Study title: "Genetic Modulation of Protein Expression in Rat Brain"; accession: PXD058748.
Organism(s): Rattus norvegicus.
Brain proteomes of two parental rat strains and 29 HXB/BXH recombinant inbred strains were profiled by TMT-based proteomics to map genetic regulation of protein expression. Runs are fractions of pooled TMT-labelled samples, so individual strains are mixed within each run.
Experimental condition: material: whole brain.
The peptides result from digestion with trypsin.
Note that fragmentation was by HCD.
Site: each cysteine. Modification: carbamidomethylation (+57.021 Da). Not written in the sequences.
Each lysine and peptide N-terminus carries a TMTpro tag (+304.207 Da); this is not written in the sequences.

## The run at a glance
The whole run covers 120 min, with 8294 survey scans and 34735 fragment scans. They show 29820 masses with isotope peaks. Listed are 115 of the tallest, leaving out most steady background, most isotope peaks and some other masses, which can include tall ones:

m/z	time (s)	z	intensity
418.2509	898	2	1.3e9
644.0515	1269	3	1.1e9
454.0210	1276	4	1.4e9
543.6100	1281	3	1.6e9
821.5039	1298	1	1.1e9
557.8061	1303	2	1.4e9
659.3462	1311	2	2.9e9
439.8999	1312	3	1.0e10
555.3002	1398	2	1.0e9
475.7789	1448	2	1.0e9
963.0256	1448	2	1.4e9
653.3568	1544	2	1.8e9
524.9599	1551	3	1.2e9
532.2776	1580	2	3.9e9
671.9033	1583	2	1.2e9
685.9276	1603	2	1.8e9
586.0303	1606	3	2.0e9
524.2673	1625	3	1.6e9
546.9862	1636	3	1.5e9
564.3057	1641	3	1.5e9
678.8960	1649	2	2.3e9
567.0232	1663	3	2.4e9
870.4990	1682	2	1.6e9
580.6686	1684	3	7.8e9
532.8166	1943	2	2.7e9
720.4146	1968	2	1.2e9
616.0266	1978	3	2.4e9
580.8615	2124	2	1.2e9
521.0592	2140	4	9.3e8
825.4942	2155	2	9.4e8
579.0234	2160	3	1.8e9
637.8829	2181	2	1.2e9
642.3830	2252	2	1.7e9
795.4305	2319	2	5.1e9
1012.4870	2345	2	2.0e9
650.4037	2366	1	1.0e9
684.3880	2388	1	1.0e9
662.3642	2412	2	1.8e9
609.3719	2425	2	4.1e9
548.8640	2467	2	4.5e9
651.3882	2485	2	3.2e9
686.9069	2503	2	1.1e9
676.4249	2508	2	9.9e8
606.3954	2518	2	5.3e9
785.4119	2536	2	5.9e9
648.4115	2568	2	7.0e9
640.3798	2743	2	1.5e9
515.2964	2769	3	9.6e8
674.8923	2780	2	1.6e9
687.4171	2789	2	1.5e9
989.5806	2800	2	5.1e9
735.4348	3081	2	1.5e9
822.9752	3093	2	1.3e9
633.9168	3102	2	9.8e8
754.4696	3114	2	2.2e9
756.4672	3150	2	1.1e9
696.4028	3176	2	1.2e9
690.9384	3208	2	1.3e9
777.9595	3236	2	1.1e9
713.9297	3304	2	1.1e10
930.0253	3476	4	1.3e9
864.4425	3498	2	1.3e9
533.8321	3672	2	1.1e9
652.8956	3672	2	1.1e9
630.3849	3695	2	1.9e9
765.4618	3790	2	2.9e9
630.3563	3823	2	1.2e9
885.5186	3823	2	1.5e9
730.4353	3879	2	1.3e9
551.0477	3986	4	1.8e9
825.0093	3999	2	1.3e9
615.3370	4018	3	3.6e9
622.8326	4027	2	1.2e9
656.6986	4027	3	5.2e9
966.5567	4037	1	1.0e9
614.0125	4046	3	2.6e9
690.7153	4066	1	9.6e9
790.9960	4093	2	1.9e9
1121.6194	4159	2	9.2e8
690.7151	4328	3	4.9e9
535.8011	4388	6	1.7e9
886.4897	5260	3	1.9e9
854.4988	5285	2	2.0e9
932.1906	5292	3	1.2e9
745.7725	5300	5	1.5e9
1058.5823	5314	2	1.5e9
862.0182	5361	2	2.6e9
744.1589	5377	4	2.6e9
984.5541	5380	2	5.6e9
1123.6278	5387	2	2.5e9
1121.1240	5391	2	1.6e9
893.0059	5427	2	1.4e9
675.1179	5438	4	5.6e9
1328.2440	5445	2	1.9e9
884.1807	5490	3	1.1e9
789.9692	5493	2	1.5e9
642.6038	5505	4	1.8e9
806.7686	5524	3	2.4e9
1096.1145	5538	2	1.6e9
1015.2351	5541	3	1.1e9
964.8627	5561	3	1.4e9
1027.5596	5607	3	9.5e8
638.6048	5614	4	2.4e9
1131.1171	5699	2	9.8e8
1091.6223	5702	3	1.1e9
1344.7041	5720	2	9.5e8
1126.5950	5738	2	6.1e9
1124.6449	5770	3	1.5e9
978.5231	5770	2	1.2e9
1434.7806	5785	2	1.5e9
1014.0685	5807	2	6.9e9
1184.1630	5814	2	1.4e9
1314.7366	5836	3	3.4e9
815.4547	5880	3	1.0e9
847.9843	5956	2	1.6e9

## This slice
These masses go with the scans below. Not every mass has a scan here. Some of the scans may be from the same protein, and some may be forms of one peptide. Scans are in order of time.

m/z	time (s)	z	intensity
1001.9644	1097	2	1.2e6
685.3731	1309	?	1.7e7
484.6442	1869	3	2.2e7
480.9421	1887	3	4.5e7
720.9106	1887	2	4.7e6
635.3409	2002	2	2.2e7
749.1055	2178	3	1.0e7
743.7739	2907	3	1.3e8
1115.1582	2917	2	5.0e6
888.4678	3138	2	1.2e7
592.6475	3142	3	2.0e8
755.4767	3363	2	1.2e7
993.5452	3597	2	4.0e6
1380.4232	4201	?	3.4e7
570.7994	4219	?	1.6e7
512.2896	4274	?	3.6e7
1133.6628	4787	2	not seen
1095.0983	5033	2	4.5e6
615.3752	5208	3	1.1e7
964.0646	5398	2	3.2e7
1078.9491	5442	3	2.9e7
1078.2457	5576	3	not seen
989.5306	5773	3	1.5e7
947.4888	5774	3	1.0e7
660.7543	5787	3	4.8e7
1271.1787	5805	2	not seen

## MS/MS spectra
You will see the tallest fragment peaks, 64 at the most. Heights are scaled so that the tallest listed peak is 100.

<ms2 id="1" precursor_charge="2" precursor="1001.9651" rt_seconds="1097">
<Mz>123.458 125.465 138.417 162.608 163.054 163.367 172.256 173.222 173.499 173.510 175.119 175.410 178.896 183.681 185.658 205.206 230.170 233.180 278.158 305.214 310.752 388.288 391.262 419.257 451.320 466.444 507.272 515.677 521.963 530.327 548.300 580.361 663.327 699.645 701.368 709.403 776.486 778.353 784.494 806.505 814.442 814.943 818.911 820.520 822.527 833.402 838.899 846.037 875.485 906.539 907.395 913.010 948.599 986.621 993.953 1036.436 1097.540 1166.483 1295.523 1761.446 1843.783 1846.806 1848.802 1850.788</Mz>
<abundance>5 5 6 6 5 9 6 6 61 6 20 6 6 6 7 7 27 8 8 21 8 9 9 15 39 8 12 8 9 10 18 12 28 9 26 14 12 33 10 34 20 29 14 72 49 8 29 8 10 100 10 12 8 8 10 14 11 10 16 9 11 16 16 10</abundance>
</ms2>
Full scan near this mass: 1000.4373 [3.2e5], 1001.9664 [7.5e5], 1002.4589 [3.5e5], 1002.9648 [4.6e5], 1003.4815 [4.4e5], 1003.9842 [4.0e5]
Rank 1: NEDDEEEEEEK - 0.98
Peak identities: 451.320: y1, 580.361: y2, 709.403: y3, 419.257: b1, 548.300: b2, 663.327: b3, 778.353: b4, 907.395: b5, 1036.436: b6, 391.262: a1, 305.214: intact tag

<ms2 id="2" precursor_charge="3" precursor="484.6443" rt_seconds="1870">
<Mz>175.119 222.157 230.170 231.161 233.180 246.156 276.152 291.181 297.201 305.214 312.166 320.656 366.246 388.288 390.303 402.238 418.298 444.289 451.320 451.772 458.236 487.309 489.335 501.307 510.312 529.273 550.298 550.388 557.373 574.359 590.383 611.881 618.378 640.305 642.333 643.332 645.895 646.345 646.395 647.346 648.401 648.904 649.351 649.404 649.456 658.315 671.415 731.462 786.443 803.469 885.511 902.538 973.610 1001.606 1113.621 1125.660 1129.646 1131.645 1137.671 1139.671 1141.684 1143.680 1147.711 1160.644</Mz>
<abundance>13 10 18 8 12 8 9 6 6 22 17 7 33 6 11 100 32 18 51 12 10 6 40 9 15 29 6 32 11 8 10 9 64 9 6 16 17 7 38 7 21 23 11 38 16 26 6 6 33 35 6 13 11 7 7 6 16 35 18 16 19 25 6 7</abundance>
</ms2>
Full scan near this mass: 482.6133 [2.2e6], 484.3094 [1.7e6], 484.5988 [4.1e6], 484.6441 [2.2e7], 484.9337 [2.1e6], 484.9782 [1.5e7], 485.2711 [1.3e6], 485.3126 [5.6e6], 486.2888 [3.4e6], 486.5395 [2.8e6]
Rank 1: RLNDVVK - 0.95
Peak identities: 451.320: y1, 550.388: y2, 649.456: y3, 231.161: b1^2+, 803.469: b4, 402.238: b4^2+, 902.538: b5, 451.772: b5^2+, 1001.606: b6, 501.307: b6^2+, 557.373: b2-NH3, 671.415: b3-NH3, 786.443: b4-NH3, 885.511: b5-NH3, 973.610: a6, 305.214: intact tag

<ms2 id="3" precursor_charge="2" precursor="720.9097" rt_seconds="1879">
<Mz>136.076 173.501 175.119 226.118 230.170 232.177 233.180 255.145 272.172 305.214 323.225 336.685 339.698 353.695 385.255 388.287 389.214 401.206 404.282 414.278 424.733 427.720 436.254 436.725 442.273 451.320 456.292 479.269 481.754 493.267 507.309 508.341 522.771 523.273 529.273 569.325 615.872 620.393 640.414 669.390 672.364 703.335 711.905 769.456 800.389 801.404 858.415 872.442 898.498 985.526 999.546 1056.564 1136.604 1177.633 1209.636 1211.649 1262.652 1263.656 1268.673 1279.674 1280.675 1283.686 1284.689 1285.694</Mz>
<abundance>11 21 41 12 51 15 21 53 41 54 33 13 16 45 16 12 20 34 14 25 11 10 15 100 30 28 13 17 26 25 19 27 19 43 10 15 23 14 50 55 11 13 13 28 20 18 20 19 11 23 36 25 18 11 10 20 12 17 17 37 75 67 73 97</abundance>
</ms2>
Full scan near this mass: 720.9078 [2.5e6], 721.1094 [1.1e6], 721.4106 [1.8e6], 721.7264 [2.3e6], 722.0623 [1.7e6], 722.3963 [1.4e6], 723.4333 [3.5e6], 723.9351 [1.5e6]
Rank 1: HTEEALALPR - 0.99
Peak identities: 175.119: y1, 272.172: y2, 385.255: y3, 456.292: y4, 640.414: y6, 769.456: y7, 898.498: y8, 999.546: y9, 442.273: b1, 672.364: b3, 801.404: b4, 872.442: b5, 436.725: b5^2+, 985.526: b6, 493.267: b6^2+, 1056.564: b7, 255.145: y2-NH3, 427.720: b5-H2O^2+, 414.278: a1, 711.905: parent-H2O^2+, 305.214: intact tag

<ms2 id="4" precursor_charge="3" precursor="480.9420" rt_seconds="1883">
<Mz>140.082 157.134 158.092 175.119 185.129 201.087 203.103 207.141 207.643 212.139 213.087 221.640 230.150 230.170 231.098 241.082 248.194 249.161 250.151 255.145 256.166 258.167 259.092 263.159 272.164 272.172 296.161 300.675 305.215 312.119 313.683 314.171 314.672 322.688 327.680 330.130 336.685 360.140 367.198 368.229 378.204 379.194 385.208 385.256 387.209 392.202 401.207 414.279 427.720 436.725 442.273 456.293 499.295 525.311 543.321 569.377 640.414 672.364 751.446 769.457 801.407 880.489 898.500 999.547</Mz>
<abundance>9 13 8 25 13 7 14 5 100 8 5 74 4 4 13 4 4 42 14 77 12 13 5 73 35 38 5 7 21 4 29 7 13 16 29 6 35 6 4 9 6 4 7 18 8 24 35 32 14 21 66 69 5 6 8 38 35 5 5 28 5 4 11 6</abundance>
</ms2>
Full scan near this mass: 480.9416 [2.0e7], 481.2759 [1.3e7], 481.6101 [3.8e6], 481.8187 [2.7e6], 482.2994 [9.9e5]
Same neutral mass as scan 3, in a different charge state and at about the same time. Recurring here: scan 3's y1, y2, y3, y4, y6, y7, y8 and y9.
Rank 1: HTEEALALPR - 0.99
Peak identities: 175.119: y1, 272.172: y2, 385.256: y3, 456.293: y4, 569.377: y5, 640.414: y6, 769.457: y7, 898.500: y8, 999.547: y9, 442.273: b1, 221.640: b1^2+, 543.321: b2, 272.164: b2^2+, 672.364: b3, 336.685: b3^2+, 801.407: b4, 401.207: b4^2+, 436.725: b5^2+, 158.092: y1-NH3, 255.145: y2-NH3, 368.229: y3-NH3, 751.446: y7-H2O, 880.489: y8-H2O, 525.311: b2-H2O, 263.159: b2-H2O^2+, 327.680: b3-H2O^2+, 392.202: b4-H2O^2+, 427.720: b5-H2O^2+, 414.279: a1, 157.134: internal AL-CO, 185.129: internal AL, 201.087: internal EA, 203.103: internal TE-CO, 213.087: internal TE-H2O, 231.098: internal TE, 241.082: internal EE-H2O, 256.166: internal ALA, 259.092: internal EE, 296.161: internal EAL-H2O, 312.119: internal EEA-H2O, 314.171: internal EAL, 330.130: internal EEA, 360.140: internal TEE, 385.208: internal EALA, 305.215: intact tag

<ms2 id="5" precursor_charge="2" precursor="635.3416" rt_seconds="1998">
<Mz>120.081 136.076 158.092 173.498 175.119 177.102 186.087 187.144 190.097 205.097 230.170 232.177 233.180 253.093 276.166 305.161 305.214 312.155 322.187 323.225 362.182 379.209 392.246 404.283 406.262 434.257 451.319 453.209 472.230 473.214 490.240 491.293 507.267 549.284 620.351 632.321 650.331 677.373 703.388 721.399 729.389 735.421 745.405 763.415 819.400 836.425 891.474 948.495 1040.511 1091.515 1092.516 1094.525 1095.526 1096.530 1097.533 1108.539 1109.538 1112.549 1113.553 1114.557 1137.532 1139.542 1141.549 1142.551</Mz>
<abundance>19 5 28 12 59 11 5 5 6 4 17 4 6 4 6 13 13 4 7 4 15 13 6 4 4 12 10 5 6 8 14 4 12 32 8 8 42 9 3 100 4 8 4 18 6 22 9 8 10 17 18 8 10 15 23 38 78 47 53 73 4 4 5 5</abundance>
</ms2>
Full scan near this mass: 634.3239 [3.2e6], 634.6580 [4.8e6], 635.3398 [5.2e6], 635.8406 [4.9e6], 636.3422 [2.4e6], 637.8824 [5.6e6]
Rank 1: EDTIQGFR - 0.99
Peak identities: 175.119: y1, 322.187: y2, 379.209: y3, 507.267: y4, 620.351: y5, 721.399: y6, 836.425: y7, 434.257: b1, 549.284: b2, 650.331: b3, 763.415: b4, 891.474: b5, 948.495: b6, 158.092: y1-NH3, 305.161: y2-NH3, 362.182: y3-NH3, 490.240: y4-NH3, 703.388: y6-H2O, 819.400: y7-NH3, 632.321: b3-H2O, 745.405: b4-H2O, 406.262: a1, 735.421: a4, 177.102: internal GF-CO, 186.087: internal QG, 205.097: internal GF, 120.081: Imm-F, 305.214: intact tag

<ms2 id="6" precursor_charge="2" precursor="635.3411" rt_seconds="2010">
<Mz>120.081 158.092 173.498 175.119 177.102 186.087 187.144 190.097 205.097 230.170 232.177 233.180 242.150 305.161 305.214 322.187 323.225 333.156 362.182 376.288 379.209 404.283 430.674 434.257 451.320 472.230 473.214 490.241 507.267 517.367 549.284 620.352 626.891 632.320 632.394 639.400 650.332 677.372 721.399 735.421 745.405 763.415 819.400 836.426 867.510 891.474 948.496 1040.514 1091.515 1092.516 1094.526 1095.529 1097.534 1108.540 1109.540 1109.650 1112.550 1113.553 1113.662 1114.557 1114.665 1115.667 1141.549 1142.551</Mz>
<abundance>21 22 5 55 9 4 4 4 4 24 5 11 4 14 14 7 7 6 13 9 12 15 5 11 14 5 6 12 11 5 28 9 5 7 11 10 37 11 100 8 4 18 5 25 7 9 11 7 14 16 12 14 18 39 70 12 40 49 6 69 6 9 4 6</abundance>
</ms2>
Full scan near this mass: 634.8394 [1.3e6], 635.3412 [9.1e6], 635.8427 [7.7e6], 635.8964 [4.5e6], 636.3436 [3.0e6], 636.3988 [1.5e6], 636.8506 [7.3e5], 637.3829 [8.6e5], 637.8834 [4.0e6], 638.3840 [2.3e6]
The same precursor as scan 5 and at about the same time. Shared peaks include that scan's b6, y1, y2, y3, y4, y5, y6 and y7.
Rank 1: EDTIQGFR - 0.99
Peak identities: 175.119: y1, 322.187: y2, 379.209: y3, 507.267: y4, 620.352: y5, 721.399: y6, 836.426: y7, 434.257: b1, 549.284: b2, 650.332: b3, 763.415: b4, 891.474: b5, 948.496: b6, 158.092: y1-NH3, 305.161: y2-NH3, 362.182: y3-NH3, 490.241: y4-NH3, 819.400: y7-NH3, 632.320: b3-H2O, 745.405: b4-H2O, 735.421: a4, 177.102: internal GF-CO, 186.087: internal QG, 205.097: internal GF, 242.150: internal IQ, 333.156: internal QGF, 120.081: Imm-F, 305.214: intact tag

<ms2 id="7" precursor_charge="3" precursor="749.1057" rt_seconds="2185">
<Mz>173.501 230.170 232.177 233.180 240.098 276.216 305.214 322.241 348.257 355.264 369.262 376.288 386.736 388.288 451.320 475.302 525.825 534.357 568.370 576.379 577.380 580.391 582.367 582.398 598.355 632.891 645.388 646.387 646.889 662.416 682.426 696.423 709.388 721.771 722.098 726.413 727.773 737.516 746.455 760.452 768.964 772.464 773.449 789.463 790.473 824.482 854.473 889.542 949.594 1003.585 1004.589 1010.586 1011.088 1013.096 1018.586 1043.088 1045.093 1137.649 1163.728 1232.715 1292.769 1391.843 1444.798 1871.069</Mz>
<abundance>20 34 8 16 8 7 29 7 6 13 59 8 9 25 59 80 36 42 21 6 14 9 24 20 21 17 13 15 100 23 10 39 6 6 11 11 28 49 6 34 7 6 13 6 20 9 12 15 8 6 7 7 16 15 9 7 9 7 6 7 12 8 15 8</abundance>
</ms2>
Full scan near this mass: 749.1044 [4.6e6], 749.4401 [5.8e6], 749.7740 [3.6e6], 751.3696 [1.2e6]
Rank 1: KPDTIEVQQM(ox)K - 0.99
Peak identities: 451.320: y1, 598.355: y2, 726.413: y3, 854.473: y4, 737.516: b1, 369.262: b1^2+, 949.594: b3, 475.302: b3^2+, 525.825: b4^2+, 1163.728: b5, 582.367: b5^2+, 1292.769: b6, 646.889: b6^2+, 1391.843: b7, 696.423: b7^2+, 760.452: b8^2+, 824.482: b9^2+, 534.357: y2-CH4SO, 662.416: y3-CH4SO, 709.388: y3-NH3, 790.473: y4-CH4SO, 889.542: y5-CH4SO, 1018.586: y6-CH4SO, 1232.715: y8-CH4SO, 1444.798: y10-CH4SO, 727.773: parent-CH4SO^3+, 305.214: intact tag

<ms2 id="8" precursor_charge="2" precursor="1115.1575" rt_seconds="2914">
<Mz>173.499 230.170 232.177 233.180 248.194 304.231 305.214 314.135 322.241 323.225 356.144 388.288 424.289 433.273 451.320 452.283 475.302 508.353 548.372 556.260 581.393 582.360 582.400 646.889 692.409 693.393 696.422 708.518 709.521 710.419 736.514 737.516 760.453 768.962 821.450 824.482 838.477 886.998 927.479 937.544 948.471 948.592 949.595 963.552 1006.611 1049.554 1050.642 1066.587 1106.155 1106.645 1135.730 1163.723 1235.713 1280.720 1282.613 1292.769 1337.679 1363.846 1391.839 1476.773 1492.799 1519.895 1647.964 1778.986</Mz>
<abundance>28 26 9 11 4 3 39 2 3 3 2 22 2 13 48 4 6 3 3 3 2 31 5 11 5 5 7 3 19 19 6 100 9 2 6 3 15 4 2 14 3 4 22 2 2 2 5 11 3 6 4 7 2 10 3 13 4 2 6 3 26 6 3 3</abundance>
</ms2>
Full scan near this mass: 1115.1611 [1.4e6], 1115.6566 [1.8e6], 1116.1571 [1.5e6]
Relative to scan 7, this peptide measures about 15.99 Da lighter. The peaks in common include that scan's b5, b6, b6^2+, b7, b7^2+, b8^2+, b9^2+ and y1. Moved by the same mass: that scan's y2 to 582.360, y3 to 710.419, y4 to 838.477.
Rank 1: KPDTIEVQQMK - 0.99
Peak identities: 451.320: y1, 582.360: y2, 710.419: y3, 838.477: y4, 937.544: y5, 1066.587: y6, 1280.720: y8, 1492.799: y10, 737.516: b1, 949.595: b3, 1050.642: b4, 1163.723: b5, 1292.769: b6, 646.889: b6^2+, 1391.839: b7, 696.422: b7^2+, 1519.895: b8, 760.453: b8^2+, 1647.964: b9, 824.482: b9^2+, 1778.986: b10, 692.409: y3-H2O, 693.393: y3-NH3, 821.450: y4-NH3, 1049.554: y6-NH3, 709.521: a1, 1135.730: a5, 1363.846: a7, 1106.155: parent-H2O^2+, 1106.645: parent-NH3^2+, 314.135: internal PDT, 556.260: internal PDTIE, 305.214: intact tag

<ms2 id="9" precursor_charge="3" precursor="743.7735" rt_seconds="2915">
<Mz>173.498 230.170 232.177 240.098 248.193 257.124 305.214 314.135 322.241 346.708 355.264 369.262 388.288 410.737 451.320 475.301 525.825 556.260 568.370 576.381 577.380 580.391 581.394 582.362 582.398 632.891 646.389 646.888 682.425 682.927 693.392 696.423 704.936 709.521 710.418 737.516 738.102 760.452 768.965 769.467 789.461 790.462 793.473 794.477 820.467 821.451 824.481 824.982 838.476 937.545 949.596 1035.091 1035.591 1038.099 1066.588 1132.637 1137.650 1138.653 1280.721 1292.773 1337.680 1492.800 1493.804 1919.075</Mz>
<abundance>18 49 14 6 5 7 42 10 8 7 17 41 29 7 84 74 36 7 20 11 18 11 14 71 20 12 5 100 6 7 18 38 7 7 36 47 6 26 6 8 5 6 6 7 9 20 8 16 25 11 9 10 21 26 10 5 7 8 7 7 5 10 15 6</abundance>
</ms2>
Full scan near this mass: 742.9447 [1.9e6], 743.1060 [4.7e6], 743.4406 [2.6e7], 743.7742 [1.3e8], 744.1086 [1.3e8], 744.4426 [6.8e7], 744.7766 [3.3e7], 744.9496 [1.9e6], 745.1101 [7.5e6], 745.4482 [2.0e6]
The same neutral mass as scan 8, at another charge and at about the same time. Shared peaks include scan 8's y1, y2, y3, y4, y5, y6, y8 and y10.
Rank 1: KPDTIEVQQMK - 0.99
Peak identities: 451.320: y1, 582.362: y2, 710.418: y3, 838.476: y4, 937.545: y5, 1066.588: y6, 1280.721: y8, 1492.800: y10, 737.516: b1, 369.262: b1^2+, 949.596: b3, 475.301: b3^2+, 525.825: b4^2+, 1292.773: b6, 646.888: b6^2+, 696.423: b7^2+, 760.452: b8^2+, 824.481: b9^2+, 693.392: y3-NH3, 820.467: y4-H2O, 821.451: y4-NH3, 709.521: a1, 738.102: parent-NH3^3+, 257.124: internal QQ, 314.135: internal PDT, 556.260: internal PDTIE, 305.214: intact tag, 1493.804: y10 isotope

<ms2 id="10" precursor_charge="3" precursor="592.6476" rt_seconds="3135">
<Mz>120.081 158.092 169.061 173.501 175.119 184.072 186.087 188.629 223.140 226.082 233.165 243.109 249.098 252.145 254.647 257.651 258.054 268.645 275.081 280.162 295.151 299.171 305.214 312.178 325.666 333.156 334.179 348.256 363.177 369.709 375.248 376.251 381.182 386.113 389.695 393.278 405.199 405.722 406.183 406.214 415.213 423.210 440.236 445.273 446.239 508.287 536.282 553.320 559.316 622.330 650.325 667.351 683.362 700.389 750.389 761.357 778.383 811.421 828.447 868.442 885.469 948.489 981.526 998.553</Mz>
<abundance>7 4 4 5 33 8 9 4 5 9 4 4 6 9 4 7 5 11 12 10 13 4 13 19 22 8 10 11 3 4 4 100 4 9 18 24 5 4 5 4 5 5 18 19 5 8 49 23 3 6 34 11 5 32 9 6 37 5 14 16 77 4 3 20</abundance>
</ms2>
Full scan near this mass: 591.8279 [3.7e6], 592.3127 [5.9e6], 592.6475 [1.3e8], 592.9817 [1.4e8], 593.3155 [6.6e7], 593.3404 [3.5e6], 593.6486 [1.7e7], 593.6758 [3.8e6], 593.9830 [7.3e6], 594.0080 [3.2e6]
Rank 1: ACNQLGQFLQHR - 0.99
Peak identities: 175.119: y1, 312.178: y2, 440.236: y3, 553.320: y4, 700.389: y5, 828.447: y6, 885.469: y7, 998.553: y8, 376.251: b1, 536.282: b2, 650.325: b3, 778.383: b4, 948.489: b6, 158.092: y1-NH3, 295.151: y2-NH3, 423.210: y3-NH3, 683.362: y5-NH3, 811.421: y6-NH3, 406.214: y6-NH3^2+, 868.442: y7-NH3, 981.526: y8-NH3, 761.357: b4-NH3, 348.256: a1, 508.287: a2, 622.330: a3, 750.389: a4, 186.087: internal GQ, 243.109: internal NQ, 275.081: internal CN, 299.171: internal QLG, 333.156: internal GQF, 446.239: internal LGQF, 120.081: Imm-F, 305.214: intact tag

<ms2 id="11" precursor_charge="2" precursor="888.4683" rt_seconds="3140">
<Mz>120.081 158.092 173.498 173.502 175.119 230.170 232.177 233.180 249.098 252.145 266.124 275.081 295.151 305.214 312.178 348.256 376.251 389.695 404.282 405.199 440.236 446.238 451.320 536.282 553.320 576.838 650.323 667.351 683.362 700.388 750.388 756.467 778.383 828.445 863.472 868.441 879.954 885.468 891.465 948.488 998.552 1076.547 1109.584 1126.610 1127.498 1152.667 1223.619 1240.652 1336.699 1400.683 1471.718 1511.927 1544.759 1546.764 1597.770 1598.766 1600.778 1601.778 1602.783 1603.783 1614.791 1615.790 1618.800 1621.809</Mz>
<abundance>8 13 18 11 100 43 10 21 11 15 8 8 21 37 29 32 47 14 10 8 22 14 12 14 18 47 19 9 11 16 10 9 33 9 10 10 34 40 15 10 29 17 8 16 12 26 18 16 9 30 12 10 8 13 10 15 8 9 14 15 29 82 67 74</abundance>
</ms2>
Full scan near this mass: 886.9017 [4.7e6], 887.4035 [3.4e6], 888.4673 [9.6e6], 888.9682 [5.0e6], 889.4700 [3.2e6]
Same neutral mass as scan 10, at another charge and at about the same time. Shared peaks include that scan's y1, y2, y3, y4, y5, y6, y7 and y8.
Rank 1: ACNQLGQFLQHR - 0.99
Peak identities: 175.119: y1, 312.178: y2, 440.236: y3, 553.320: y4, 700.388: y5, 828.445: y6, 885.468: y7, 998.552: y8, 1126.610: y9, 1240.652: y10, 1400.683: y11, 376.251: b1, 536.282: b2, 650.323: b3, 778.383: b4, 891.465: b5, 948.488: b6, 1076.547: b7, 1223.619: b8, 1336.699: b9, 158.092: y1-NH3, 295.151: y2-NH3, 683.362: y5-NH3, 868.441: y7-NH3, 1109.584: y9-NH3, 348.256: a1, 750.388: a4, 863.472: a5, 879.954: parent-NH3^2+, 266.124: internal QH, 275.081: internal CN, 446.238: internal LGQF, 120.081: Imm-F, 305.214: intact tag

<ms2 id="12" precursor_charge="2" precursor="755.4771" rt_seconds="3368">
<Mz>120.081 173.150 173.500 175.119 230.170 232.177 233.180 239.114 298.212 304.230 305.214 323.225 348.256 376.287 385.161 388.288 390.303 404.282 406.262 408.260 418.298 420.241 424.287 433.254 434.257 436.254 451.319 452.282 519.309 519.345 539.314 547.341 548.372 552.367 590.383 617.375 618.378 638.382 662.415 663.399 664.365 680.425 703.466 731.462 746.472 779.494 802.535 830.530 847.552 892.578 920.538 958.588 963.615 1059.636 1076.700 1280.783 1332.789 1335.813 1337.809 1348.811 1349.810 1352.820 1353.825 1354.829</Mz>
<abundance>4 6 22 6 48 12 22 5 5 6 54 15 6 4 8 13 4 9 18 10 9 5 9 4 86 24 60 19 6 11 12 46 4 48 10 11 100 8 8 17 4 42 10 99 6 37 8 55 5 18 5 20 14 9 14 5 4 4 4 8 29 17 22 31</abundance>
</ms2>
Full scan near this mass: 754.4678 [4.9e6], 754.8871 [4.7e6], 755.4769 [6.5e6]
Rank 1: ELALVQTK - 0.99
Peak identities: 451.319: y1, 552.367: y2, 680.425: y3, 779.494: y4, 892.578: y5, 963.615: y6, 1076.700: y7, 434.257: b1, 547.341: b2, 618.378: b3, 731.462: b4, 830.530: b5, 958.588: b6, 1059.636: b7, 662.415: y3-H2O, 663.399: y3-NH3, 406.262: a1, 519.345: a2, 590.383: a3, 703.466: a4, 802.535: a5, 746.472: parent-H2O^2+, 298.212: internal LAL, 305.214: intact tag

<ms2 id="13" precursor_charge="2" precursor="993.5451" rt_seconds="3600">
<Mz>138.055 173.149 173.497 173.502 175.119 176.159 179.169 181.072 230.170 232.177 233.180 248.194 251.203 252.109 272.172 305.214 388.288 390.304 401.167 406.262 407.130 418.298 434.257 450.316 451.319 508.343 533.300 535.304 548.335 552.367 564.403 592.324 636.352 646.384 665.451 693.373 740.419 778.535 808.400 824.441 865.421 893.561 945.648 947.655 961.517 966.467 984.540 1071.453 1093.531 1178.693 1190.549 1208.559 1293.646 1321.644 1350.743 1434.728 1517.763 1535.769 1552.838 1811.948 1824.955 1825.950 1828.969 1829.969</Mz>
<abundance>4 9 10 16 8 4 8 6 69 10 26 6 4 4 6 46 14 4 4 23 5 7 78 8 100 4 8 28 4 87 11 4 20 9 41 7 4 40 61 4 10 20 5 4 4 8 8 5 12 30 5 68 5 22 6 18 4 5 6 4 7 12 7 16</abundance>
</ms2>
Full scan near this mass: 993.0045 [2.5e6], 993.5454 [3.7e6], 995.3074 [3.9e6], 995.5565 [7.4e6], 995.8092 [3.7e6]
Rank 1: ETTGDGEVDLLTK - 0.99
Peak identities: 451.319: y1, 552.367: y2, 665.451: y3, 778.535: y4, 893.561: y5, 1178.693: y8, 1350.743: y10, 1552.838: y12, 434.257: b1, 535.304: b2, 636.352: b3, 693.373: b4, 808.400: b5, 865.421: b6, 1093.531: b8, 1208.559: b9, 1321.644: b10, 1434.728: b11, 1535.769: b12, 1190.549: b9-H2O, 1517.763: b12-H2O, 406.262: a1, 1293.646: a10, 984.540: parent-H2O^2+, 401.167: internal DGEV, 305.214: intact tag

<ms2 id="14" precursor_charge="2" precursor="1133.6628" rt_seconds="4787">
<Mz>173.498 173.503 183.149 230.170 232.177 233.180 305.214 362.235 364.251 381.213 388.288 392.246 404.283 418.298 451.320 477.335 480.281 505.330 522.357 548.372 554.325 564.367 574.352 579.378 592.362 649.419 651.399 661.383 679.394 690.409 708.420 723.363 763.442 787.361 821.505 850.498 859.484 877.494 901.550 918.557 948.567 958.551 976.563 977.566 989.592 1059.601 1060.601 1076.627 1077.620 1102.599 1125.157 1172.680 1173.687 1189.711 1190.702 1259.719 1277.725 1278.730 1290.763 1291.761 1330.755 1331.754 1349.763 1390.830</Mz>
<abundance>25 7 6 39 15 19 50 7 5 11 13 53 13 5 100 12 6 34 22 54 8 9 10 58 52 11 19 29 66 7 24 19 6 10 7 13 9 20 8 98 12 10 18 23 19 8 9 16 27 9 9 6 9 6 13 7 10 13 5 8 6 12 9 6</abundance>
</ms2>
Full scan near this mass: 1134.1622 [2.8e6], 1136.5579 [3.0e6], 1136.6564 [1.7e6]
Rank 1: SLSSPTVTLSAPLEGAK - 0.99
Peak identities: 451.320: y1, 522.357: y2, 579.378: y3, 708.420: y4, 821.505: y5, 918.557: y6, 989.592: y7, 1076.627: y8, 1189.711: y9, 1290.763: y10, 392.246: b1, 505.330: b2, 592.362: b3, 679.394: b4, 877.494: b6, 976.563: b7, 1077.620: b8, 1190.702: b9, 1277.725: b10, 690.409: y4-H2O, 574.352: b3-H2O, 661.383: b4-H2O, 859.484: b6-H2O, 958.551: b7-H2O, 1059.601: b8-H2O, 1172.680: b9-H2O, 1259.719: b10-H2O, 1330.755: b11-H2O, 364.251: a1, 477.335: a2, 564.367: a3, 651.399: a4, 948.567: a7, 1125.157: parent-NH3^2+, 305.214: intact tag, 1060.601: b8-H2O isotope, 1173.687: b9-H2O isotope, 1278.730: b10 isotope, 1291.761: y10 isotope

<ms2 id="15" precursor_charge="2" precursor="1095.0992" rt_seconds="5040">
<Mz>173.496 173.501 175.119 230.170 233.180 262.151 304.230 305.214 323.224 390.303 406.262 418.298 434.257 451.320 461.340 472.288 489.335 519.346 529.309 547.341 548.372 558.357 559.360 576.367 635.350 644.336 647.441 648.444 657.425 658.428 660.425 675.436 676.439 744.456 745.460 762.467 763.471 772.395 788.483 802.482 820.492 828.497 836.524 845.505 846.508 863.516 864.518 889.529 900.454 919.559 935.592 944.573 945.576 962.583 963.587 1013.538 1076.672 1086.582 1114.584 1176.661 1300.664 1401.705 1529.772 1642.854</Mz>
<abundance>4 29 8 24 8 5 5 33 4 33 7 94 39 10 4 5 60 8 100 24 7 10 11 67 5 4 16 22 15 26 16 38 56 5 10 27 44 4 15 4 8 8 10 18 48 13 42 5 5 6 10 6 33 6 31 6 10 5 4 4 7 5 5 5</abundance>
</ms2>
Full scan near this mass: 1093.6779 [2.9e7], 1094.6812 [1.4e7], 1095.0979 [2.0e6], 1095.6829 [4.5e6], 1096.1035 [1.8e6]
Rank 1: EILQTWTIQQDGPISR - 0.99
Peak identities: 175.119: y1, 262.151: y2, 472.288: y4, 529.309: y5, 644.336: y6, 772.395: y7, 900.454: y8, 1013.538: y9, 1114.584: y10, 1300.664: y11, 1401.705: y12, 1529.772: y13, 1642.854: y14, 434.257: b1, 547.341: b2, 660.425: b3, 788.483: b4, 889.529: b5, 1176.661: b7, 406.262: a1, 519.346: a2, 1086.582: parent-NH3^2+, 305.214: intact tag

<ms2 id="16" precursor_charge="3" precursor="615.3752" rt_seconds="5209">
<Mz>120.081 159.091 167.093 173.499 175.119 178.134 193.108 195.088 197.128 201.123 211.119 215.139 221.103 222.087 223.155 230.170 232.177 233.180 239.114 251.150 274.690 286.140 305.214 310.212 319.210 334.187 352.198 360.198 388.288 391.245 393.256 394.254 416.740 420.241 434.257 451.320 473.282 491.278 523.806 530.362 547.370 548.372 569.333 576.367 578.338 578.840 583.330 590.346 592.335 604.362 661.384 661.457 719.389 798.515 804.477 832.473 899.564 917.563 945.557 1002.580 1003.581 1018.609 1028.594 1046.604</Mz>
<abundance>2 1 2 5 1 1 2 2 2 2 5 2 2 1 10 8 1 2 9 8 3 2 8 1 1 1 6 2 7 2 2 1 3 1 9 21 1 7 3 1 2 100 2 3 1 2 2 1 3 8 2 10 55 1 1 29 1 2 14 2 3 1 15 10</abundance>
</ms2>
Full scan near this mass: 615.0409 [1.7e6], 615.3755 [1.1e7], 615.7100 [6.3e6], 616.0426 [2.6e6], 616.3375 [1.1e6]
Rank 1: EGIDILTHLPK - 0.99
Peak identities: 451.320: y1, 548.372: y2, 274.690: y2^2+, 661.457: y3, 798.515: y4, 899.564: y5, 434.257: b1, 491.278: b2, 604.362: b3, 719.389: b4, 832.473: b5, 945.557: b6, 1046.604: b7, 592.335: b8^2+, 530.362: y2-H2O, 391.245: y4-NH3^2+, 1028.594: b7-H2O, 583.330: b8-H2O^2+, 576.367: a3, 804.477: a5, 917.563: a6, 1018.609: a7, 197.128: internal LT-H2O, 211.119: internal TH-CO, 215.139: internal LT, 221.103: internal TH-H2O, 223.155: internal HL-CO, 239.114: internal TH, 251.150: internal HL, 286.140: internal GID, 334.187: internal LTH-H2O, 352.198: internal LTH, 305.214: intact tag

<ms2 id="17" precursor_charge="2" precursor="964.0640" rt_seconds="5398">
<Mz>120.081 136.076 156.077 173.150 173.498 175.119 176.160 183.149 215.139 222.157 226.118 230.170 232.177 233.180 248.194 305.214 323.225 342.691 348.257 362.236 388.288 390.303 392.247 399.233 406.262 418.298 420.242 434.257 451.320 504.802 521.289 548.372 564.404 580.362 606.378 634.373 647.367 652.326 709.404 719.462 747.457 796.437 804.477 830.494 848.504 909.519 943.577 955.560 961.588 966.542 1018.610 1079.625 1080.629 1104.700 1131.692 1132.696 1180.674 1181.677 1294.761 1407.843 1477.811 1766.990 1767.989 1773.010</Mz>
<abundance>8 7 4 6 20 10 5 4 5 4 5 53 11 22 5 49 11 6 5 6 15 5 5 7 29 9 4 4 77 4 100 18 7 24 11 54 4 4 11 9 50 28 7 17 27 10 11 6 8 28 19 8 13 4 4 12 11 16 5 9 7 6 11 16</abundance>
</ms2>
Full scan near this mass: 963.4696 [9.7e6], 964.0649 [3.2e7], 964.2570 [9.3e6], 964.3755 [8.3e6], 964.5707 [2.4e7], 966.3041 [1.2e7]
Rank 1: TDLLTLGLSEEK - 0.99
Peak identities: 451.320: y1, 580.362: y2, 709.404: y3, 796.437: y4, 909.519: y5, 966.542: y6, 1079.625: y7, 1180.674: y8, 406.262: b1, 521.289: b2, 634.373: b3, 747.457: b4, 848.504: b5, 961.588: b6, 1018.610: b7, 1131.692: b8, 830.494: b5-H2O, 943.577: b6-H2O, 606.378: a3, 719.462: a4, 955.560: parent-NH3^2+, 215.139: internal LT, 305.214: intact tag

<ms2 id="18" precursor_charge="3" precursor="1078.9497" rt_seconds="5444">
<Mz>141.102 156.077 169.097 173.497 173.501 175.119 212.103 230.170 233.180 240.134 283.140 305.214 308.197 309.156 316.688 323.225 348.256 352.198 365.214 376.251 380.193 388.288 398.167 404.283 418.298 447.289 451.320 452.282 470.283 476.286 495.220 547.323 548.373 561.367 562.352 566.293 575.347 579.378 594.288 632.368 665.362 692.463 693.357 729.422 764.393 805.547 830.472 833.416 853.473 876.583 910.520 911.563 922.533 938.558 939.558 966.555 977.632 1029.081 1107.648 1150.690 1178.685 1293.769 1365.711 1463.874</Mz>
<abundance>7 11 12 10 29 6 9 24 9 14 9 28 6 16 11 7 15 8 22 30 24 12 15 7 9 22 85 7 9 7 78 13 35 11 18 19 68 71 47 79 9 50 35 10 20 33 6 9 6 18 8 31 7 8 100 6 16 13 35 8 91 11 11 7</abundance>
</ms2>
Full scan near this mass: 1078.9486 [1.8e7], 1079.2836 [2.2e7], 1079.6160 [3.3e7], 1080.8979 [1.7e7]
Rank 1: AAQGPPLPAAPPNADVVASTQTALLQK - 0.99
Peak identities: 451.320: y1, 579.378: y2, 692.463: y3, 805.547: y4, 876.583: y5, 977.632: y6, 1293.769: y9, 1463.874: y11, 1029.081: y17^2+, 376.251: b1, 447.289: b2, 575.347: b3, 632.368: b4, 729.422: b5, 939.558: b7, 1107.648: b9, 1178.685: b10, 561.367: y2-H2O, 562.352: y2-NH3, 922.533: b7-NH3, 348.256: a1, 911.563: a7, 1150.690: a10, 141.102: internal PA-CO, 169.097: internal PA, 212.103: internal PN, 240.134: internal PAA, 283.140: internal QGP, 308.197: internal PPL, 309.156: internal PPN, 380.193: internal QGPP, 398.167: internal PNAD, 476.286: internal PPLPA, 495.220: internal PPNAD, 547.323: internal PPLPAA, 594.288: internal PPNADV, 305.214: intact tag

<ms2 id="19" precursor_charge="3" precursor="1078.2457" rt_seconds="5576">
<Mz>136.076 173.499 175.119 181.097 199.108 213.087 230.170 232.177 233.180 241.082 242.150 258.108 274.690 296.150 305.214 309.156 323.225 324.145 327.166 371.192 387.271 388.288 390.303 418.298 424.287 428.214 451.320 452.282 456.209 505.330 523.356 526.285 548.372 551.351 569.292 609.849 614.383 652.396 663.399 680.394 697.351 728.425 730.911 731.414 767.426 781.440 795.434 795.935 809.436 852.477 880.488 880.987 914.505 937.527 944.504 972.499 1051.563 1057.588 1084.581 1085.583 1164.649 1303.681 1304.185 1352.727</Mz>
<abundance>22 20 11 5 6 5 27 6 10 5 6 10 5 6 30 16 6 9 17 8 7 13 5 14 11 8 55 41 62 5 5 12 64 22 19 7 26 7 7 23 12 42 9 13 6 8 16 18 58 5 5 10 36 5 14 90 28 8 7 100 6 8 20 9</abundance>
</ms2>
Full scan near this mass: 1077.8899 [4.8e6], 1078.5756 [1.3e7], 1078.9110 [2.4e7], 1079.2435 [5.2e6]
Rank 1: FVEEYIPTQEIQVTSIHWNYK - 0.99
Peak identities: 451.320: y1, 614.383: y2, 728.425: y3, 914.505: y4, 1051.563: y5, 526.285: y5^2+, 1164.649: y6, 1352.727: y8, 452.282: b1, 551.351: b2, 680.394: b3, 809.436: b4, 972.499: b5, 1085.583: b6, 424.287: a1, 523.356: a2, 652.396: a3, 781.440: a4, 944.504: a5, 1057.588: a6, 181.097: internal PT-H2O, 199.108: internal PT, 242.150: internal IQ, 258.108: internal QE, 296.150: internal HW-CO, 309.156: internal PTQ-H2O, 324.145: internal HW, 327.166: internal PTQ, 371.192: internal QEI, 456.209: internal PTQE, 569.292: internal PTQEI, 697.351: internal PTQEIQ, 136.076: Imm-Y, 305.214: intact tag

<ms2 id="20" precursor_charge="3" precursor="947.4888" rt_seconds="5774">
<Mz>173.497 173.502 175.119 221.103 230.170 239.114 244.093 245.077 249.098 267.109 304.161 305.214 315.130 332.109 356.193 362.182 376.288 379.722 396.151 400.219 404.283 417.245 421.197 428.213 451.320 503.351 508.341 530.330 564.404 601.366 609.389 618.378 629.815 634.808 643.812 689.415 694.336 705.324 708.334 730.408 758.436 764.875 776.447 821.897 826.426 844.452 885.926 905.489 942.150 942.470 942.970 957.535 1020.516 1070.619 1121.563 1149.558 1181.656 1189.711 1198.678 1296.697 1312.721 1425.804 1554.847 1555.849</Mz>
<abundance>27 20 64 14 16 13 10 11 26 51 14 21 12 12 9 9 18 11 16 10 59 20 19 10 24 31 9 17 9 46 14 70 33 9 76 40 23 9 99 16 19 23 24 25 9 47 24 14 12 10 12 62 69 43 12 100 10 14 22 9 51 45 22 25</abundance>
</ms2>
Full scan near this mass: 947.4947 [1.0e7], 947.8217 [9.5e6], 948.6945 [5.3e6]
Rank 1: VVDASEDEHELNQLLNEALLER - 0.99
Peak identities: 175.119: y1, 304.161: y2, 417.245: y3, 530.330: y4, 601.366: y5, 730.408: y6, 844.452: y7, 957.535: y8, 1070.619: y9, 1198.678: y10, 1312.721: y11, 1425.804: y12, 1554.847: y13, 404.283: b1, 503.351: b2, 618.378: b3, 689.415: b4, 776.447: b5, 905.489: b6, 1020.516: b7, 1149.558: b8, 643.812: b9^2+, 708.334: b10^2+, 764.875: b11^2+, 821.897: b12^2+, 885.926: b13^2+, 942.470: b14^2+, 400.219: y3-NH3, 1181.656: y10-NH3, 758.436: b5-H2O, 634.808: b9-H2O^2+, 376.288: a1, 1121.563: a8, 239.114: internal EH-CO, 244.093: internal NE, 245.077: internal ED, 249.098: internal EH-H2O, 267.109: internal EH, 315.130: internal NEA, 332.109: internal SED, 356.193: internal LNQ, 396.151: internal EHE, 428.213: internal LNEA, 305.214: intact tag, 942.970: b14^2+ isotope, 1555.849: y13 isotope

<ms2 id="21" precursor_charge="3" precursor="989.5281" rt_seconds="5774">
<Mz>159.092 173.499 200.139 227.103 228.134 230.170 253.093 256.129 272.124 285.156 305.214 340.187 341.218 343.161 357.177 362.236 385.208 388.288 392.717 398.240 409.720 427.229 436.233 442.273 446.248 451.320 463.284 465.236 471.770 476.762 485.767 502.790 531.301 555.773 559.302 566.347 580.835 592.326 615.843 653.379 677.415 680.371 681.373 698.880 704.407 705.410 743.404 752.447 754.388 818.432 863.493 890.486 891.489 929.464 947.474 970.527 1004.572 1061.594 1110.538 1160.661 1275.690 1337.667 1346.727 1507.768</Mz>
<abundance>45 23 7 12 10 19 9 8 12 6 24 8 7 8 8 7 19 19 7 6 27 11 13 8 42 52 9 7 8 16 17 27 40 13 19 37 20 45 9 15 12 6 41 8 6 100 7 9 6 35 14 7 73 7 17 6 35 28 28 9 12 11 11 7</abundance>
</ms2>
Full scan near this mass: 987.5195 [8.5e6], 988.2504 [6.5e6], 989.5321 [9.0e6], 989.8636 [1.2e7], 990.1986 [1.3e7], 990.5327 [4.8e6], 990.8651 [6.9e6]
Rank 1: GTELWLGVDALGLNIYEHDDK - 0.99
Peak identities: 451.320: y1, 566.347: y2, 681.373: y3, 818.432: y4, 409.720: y4^2+, 947.474: y5, 1110.538: y6, 555.773: y6^2+, 1337.667: y8, 1507.768: y10, 754.388: y10^2+, 362.236: b1, 463.284: b2, 592.326: b3, 705.410: b4, 891.489: b5, 1004.572: b6, 1061.594: b7, 1160.661: b8, 1275.690: b9, 1346.727: b10, 929.464: y5-H2O, 465.236: y5-H2O^2+, 677.415: a4, 863.493: a5, 200.139: internal LN-CO, 228.134: internal LN, 253.093: internal HD, 272.124: internal GVD, 285.156: internal GLN, 341.218: internal LNI, 343.161: internal GVDA, 357.177: internal DALG, 385.208: internal LGVD, 398.240: internal LGLN, 159.092: Imm-W, 305.214: intact tag

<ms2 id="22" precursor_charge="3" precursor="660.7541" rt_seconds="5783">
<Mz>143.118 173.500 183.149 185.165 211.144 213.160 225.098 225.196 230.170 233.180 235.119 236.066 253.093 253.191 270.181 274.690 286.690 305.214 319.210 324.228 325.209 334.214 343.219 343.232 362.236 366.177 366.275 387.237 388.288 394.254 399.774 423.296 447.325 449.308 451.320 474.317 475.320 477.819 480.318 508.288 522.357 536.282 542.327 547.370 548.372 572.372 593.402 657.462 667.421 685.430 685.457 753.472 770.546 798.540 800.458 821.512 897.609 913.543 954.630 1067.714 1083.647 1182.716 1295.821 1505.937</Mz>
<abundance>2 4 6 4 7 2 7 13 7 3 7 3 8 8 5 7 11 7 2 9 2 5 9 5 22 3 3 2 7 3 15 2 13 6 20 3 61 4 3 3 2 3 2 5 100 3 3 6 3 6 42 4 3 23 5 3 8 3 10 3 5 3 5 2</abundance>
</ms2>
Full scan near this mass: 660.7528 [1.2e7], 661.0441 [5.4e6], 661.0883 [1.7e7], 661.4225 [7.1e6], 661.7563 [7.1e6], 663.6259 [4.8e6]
Rank 1: GIPILVGLLDHPK - 0.99
Peak identities: 451.320: y1, 548.372: y2, 274.690: y2^2+, 685.430: y3, 343.219: y3^2+, 800.458: y4, 913.543: y5, 1083.647: y7, 542.327: y7^2+, 1182.716: y8, 1505.937: y11, 753.472: y11^2+, 362.236: b1, 475.320: b2, 572.372: b3, 685.457: b4, 798.540: b5, 897.609: b6, 954.630: b7, 1067.714: b8, 1295.821: b10, 667.421: y3-H2O, 447.325: a2, 657.462: a4, 770.546: a5, 183.149: internal IP-CO, 185.165: internal LV-CO, 211.144: internal IP, 213.160: internal LV, 225.098: internal DH-CO, 235.119: internal HP, 253.093: internal DH, 270.181: internal LVG, 324.228: internal IPI, 366.177: internal LDH, 423.296: internal PILV, 480.318: internal PILVG, 593.402: internal PILVGL, 305.214: intact tag

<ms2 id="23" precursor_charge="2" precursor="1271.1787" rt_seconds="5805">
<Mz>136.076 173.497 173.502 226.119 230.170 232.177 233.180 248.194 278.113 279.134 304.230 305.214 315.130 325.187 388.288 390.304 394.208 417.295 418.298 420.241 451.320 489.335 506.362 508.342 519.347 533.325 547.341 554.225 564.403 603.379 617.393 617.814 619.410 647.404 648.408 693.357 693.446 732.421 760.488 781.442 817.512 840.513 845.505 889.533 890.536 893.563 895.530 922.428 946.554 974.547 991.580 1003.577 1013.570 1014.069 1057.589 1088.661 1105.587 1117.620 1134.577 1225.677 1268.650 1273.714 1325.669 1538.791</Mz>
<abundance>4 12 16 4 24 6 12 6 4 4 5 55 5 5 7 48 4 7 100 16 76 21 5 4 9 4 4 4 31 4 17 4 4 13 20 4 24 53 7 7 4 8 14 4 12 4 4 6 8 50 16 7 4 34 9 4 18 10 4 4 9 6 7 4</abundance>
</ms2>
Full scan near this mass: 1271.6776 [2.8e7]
Rank 1: IAQDLEMYGVNYFEIK - 0.99
Peak identities: 451.320: y1, 564.403: y2, 693.446: y3, 840.513: y4, 1003.577: y5, 1117.620: y6, 1273.714: y8, 418.298: b1, 489.335: b2, 617.393: b3, 732.421: b4, 845.505: b5, 974.547: b6, 1105.587: b7, 1268.650: b8, 1325.669: b9, 1538.791: b11, 390.304: a1, 817.512: a5, 946.554: a6, 278.113: internal NY, 315.130: internal AQD, 554.225: internal NYFE, 136.076: Imm-Y, 305.214: intact tag

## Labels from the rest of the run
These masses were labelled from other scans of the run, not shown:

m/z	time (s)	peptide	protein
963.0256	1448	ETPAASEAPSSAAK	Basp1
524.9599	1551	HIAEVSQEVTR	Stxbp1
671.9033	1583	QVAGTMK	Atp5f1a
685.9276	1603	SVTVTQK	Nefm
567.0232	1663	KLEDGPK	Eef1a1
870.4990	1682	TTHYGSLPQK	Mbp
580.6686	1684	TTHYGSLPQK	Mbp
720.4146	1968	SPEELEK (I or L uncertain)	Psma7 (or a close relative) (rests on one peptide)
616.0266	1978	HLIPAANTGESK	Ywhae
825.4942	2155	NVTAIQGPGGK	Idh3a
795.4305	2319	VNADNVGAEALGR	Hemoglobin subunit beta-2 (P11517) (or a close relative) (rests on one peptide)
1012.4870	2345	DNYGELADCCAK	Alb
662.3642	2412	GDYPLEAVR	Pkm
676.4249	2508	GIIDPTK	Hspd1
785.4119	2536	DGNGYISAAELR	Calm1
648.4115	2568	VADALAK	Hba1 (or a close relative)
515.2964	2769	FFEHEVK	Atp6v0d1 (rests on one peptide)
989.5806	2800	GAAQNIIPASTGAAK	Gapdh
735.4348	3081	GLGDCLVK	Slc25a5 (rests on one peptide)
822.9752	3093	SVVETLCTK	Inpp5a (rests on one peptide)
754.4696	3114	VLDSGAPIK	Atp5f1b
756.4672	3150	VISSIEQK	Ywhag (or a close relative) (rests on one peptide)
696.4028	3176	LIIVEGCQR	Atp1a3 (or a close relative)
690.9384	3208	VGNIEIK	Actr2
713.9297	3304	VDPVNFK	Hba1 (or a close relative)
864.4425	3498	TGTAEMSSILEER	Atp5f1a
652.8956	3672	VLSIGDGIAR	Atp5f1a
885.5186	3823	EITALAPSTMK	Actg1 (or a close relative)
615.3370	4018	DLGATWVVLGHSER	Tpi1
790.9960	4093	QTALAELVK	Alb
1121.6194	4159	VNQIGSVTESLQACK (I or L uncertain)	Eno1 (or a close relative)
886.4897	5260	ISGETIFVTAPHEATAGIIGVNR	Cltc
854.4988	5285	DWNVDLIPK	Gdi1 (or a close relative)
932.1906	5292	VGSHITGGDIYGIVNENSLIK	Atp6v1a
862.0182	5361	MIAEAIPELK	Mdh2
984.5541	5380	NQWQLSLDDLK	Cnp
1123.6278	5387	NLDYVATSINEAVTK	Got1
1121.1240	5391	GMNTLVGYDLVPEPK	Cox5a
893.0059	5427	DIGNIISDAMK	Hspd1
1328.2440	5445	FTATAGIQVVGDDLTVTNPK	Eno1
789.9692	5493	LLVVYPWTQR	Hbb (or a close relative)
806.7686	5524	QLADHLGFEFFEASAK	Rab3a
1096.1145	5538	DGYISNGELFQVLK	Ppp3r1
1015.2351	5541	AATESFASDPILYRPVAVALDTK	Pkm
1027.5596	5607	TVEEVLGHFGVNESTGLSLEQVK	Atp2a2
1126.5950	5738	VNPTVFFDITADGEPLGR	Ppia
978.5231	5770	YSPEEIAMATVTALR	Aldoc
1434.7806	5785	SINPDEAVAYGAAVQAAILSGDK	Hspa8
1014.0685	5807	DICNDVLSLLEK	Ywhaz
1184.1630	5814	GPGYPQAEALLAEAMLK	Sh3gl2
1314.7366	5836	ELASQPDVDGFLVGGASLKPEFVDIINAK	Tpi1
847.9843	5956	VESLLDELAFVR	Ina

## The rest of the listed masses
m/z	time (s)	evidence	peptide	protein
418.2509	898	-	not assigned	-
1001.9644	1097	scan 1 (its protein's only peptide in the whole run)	NEDDEEEEEEK	Supt16h (rests on one peptide)
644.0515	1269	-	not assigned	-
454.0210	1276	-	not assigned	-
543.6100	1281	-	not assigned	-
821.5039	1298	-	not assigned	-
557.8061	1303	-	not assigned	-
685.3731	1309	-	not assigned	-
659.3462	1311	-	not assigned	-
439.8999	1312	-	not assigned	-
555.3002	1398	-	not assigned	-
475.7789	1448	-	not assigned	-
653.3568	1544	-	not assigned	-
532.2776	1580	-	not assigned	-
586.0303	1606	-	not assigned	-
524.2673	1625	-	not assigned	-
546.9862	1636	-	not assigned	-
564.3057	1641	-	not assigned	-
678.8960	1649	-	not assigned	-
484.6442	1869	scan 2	RLNDVVK	Vps26b
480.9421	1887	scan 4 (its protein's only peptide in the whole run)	HTEEALALPR	Ephx2 (rests on one peptide)
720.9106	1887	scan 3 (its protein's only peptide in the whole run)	HTEEALALPR	Ephx2 (rests on one peptide)
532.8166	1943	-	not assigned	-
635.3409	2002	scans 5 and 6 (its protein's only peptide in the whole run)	EDTIQGFR	Xrcc5 (rests on one peptide)
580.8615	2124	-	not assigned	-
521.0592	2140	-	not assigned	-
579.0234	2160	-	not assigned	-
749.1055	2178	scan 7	KPDTIEVQQM(ox)K	Rdx (or a close relative)
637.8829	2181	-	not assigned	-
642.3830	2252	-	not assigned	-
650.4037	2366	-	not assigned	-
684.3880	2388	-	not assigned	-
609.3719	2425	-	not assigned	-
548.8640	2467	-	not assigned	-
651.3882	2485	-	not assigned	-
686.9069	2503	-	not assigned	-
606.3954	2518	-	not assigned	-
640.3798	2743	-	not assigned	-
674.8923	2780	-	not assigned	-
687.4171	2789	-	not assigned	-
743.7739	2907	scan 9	KPDTIEVQQMK	Rdx (or a close relative)
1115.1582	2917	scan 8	KPDTIEVQQMK	Rdx (or a close relative)
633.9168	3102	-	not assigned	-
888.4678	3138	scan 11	ACNQLGQFLQHR	Ap2a2
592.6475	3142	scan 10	ACNQLGQFLQHR	Ap2a2
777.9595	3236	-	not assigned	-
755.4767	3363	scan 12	ELALVQTK	Nedd4l
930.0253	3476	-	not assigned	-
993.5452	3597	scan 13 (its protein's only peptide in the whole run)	ETTGDGEVDLLTK	Abcf2 (rests on one peptide)
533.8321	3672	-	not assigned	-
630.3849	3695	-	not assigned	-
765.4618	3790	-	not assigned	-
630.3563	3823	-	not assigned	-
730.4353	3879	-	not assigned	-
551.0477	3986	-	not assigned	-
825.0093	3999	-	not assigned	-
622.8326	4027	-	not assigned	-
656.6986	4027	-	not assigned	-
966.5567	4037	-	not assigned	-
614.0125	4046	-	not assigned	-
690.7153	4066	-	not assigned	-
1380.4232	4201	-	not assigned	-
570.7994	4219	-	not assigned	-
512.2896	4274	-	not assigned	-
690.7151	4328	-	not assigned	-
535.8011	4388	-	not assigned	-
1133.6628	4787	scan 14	SLSSPTVTLSAPLEGAK	Nedd4l
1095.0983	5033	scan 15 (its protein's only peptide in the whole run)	EILQTWTIQQDGPISR	Kptn (rests on one peptide)
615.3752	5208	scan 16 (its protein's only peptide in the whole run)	EGIDILTHLPK	C5 (rests on one peptide)
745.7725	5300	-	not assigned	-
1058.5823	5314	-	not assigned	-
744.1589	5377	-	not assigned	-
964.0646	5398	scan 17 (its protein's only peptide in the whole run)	TDLLTLGLSEEK	Commd7 (rests on one peptide)
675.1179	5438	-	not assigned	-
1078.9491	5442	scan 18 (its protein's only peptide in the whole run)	AAQGPPLPAAPPNADVVASTQTALLQK	Znrd2 (rests on one peptide)
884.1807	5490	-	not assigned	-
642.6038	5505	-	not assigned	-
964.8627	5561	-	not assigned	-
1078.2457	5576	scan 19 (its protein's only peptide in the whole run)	FVEEYIPTQEIQVTSIHWNYK	Rabl6 (rests on one peptide)
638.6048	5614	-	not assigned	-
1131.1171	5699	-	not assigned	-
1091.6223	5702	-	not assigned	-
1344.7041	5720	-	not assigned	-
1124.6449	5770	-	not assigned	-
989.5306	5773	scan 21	GTELWLGVDALGLNIYEHDDK	Rdx
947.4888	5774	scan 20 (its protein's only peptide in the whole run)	VVDASEDEHELNQLLNEALLER	Adcy3 (rests on one peptide)
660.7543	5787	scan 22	GIPILVGLLDHPK	Ctnnd1
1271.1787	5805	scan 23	IAQDLEMYGVNYFEIK	Rdx
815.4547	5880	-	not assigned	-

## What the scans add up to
- Scans 7, 8, 9, 21 and 23: 3 peptides of Radixin (Rdx, Q5PQK5). These scans cover residues 235-250, 254-274 and 337-347 of its 645 residues. 1 of the peptides could also come from a close relative.
- Scans 12 and 14: 2 peptides of HECT-type E3 ubiquitin transferase (Nedd4l, F1LRN8). These scans cover residues 57-64 and 447-463 of its 977 residues.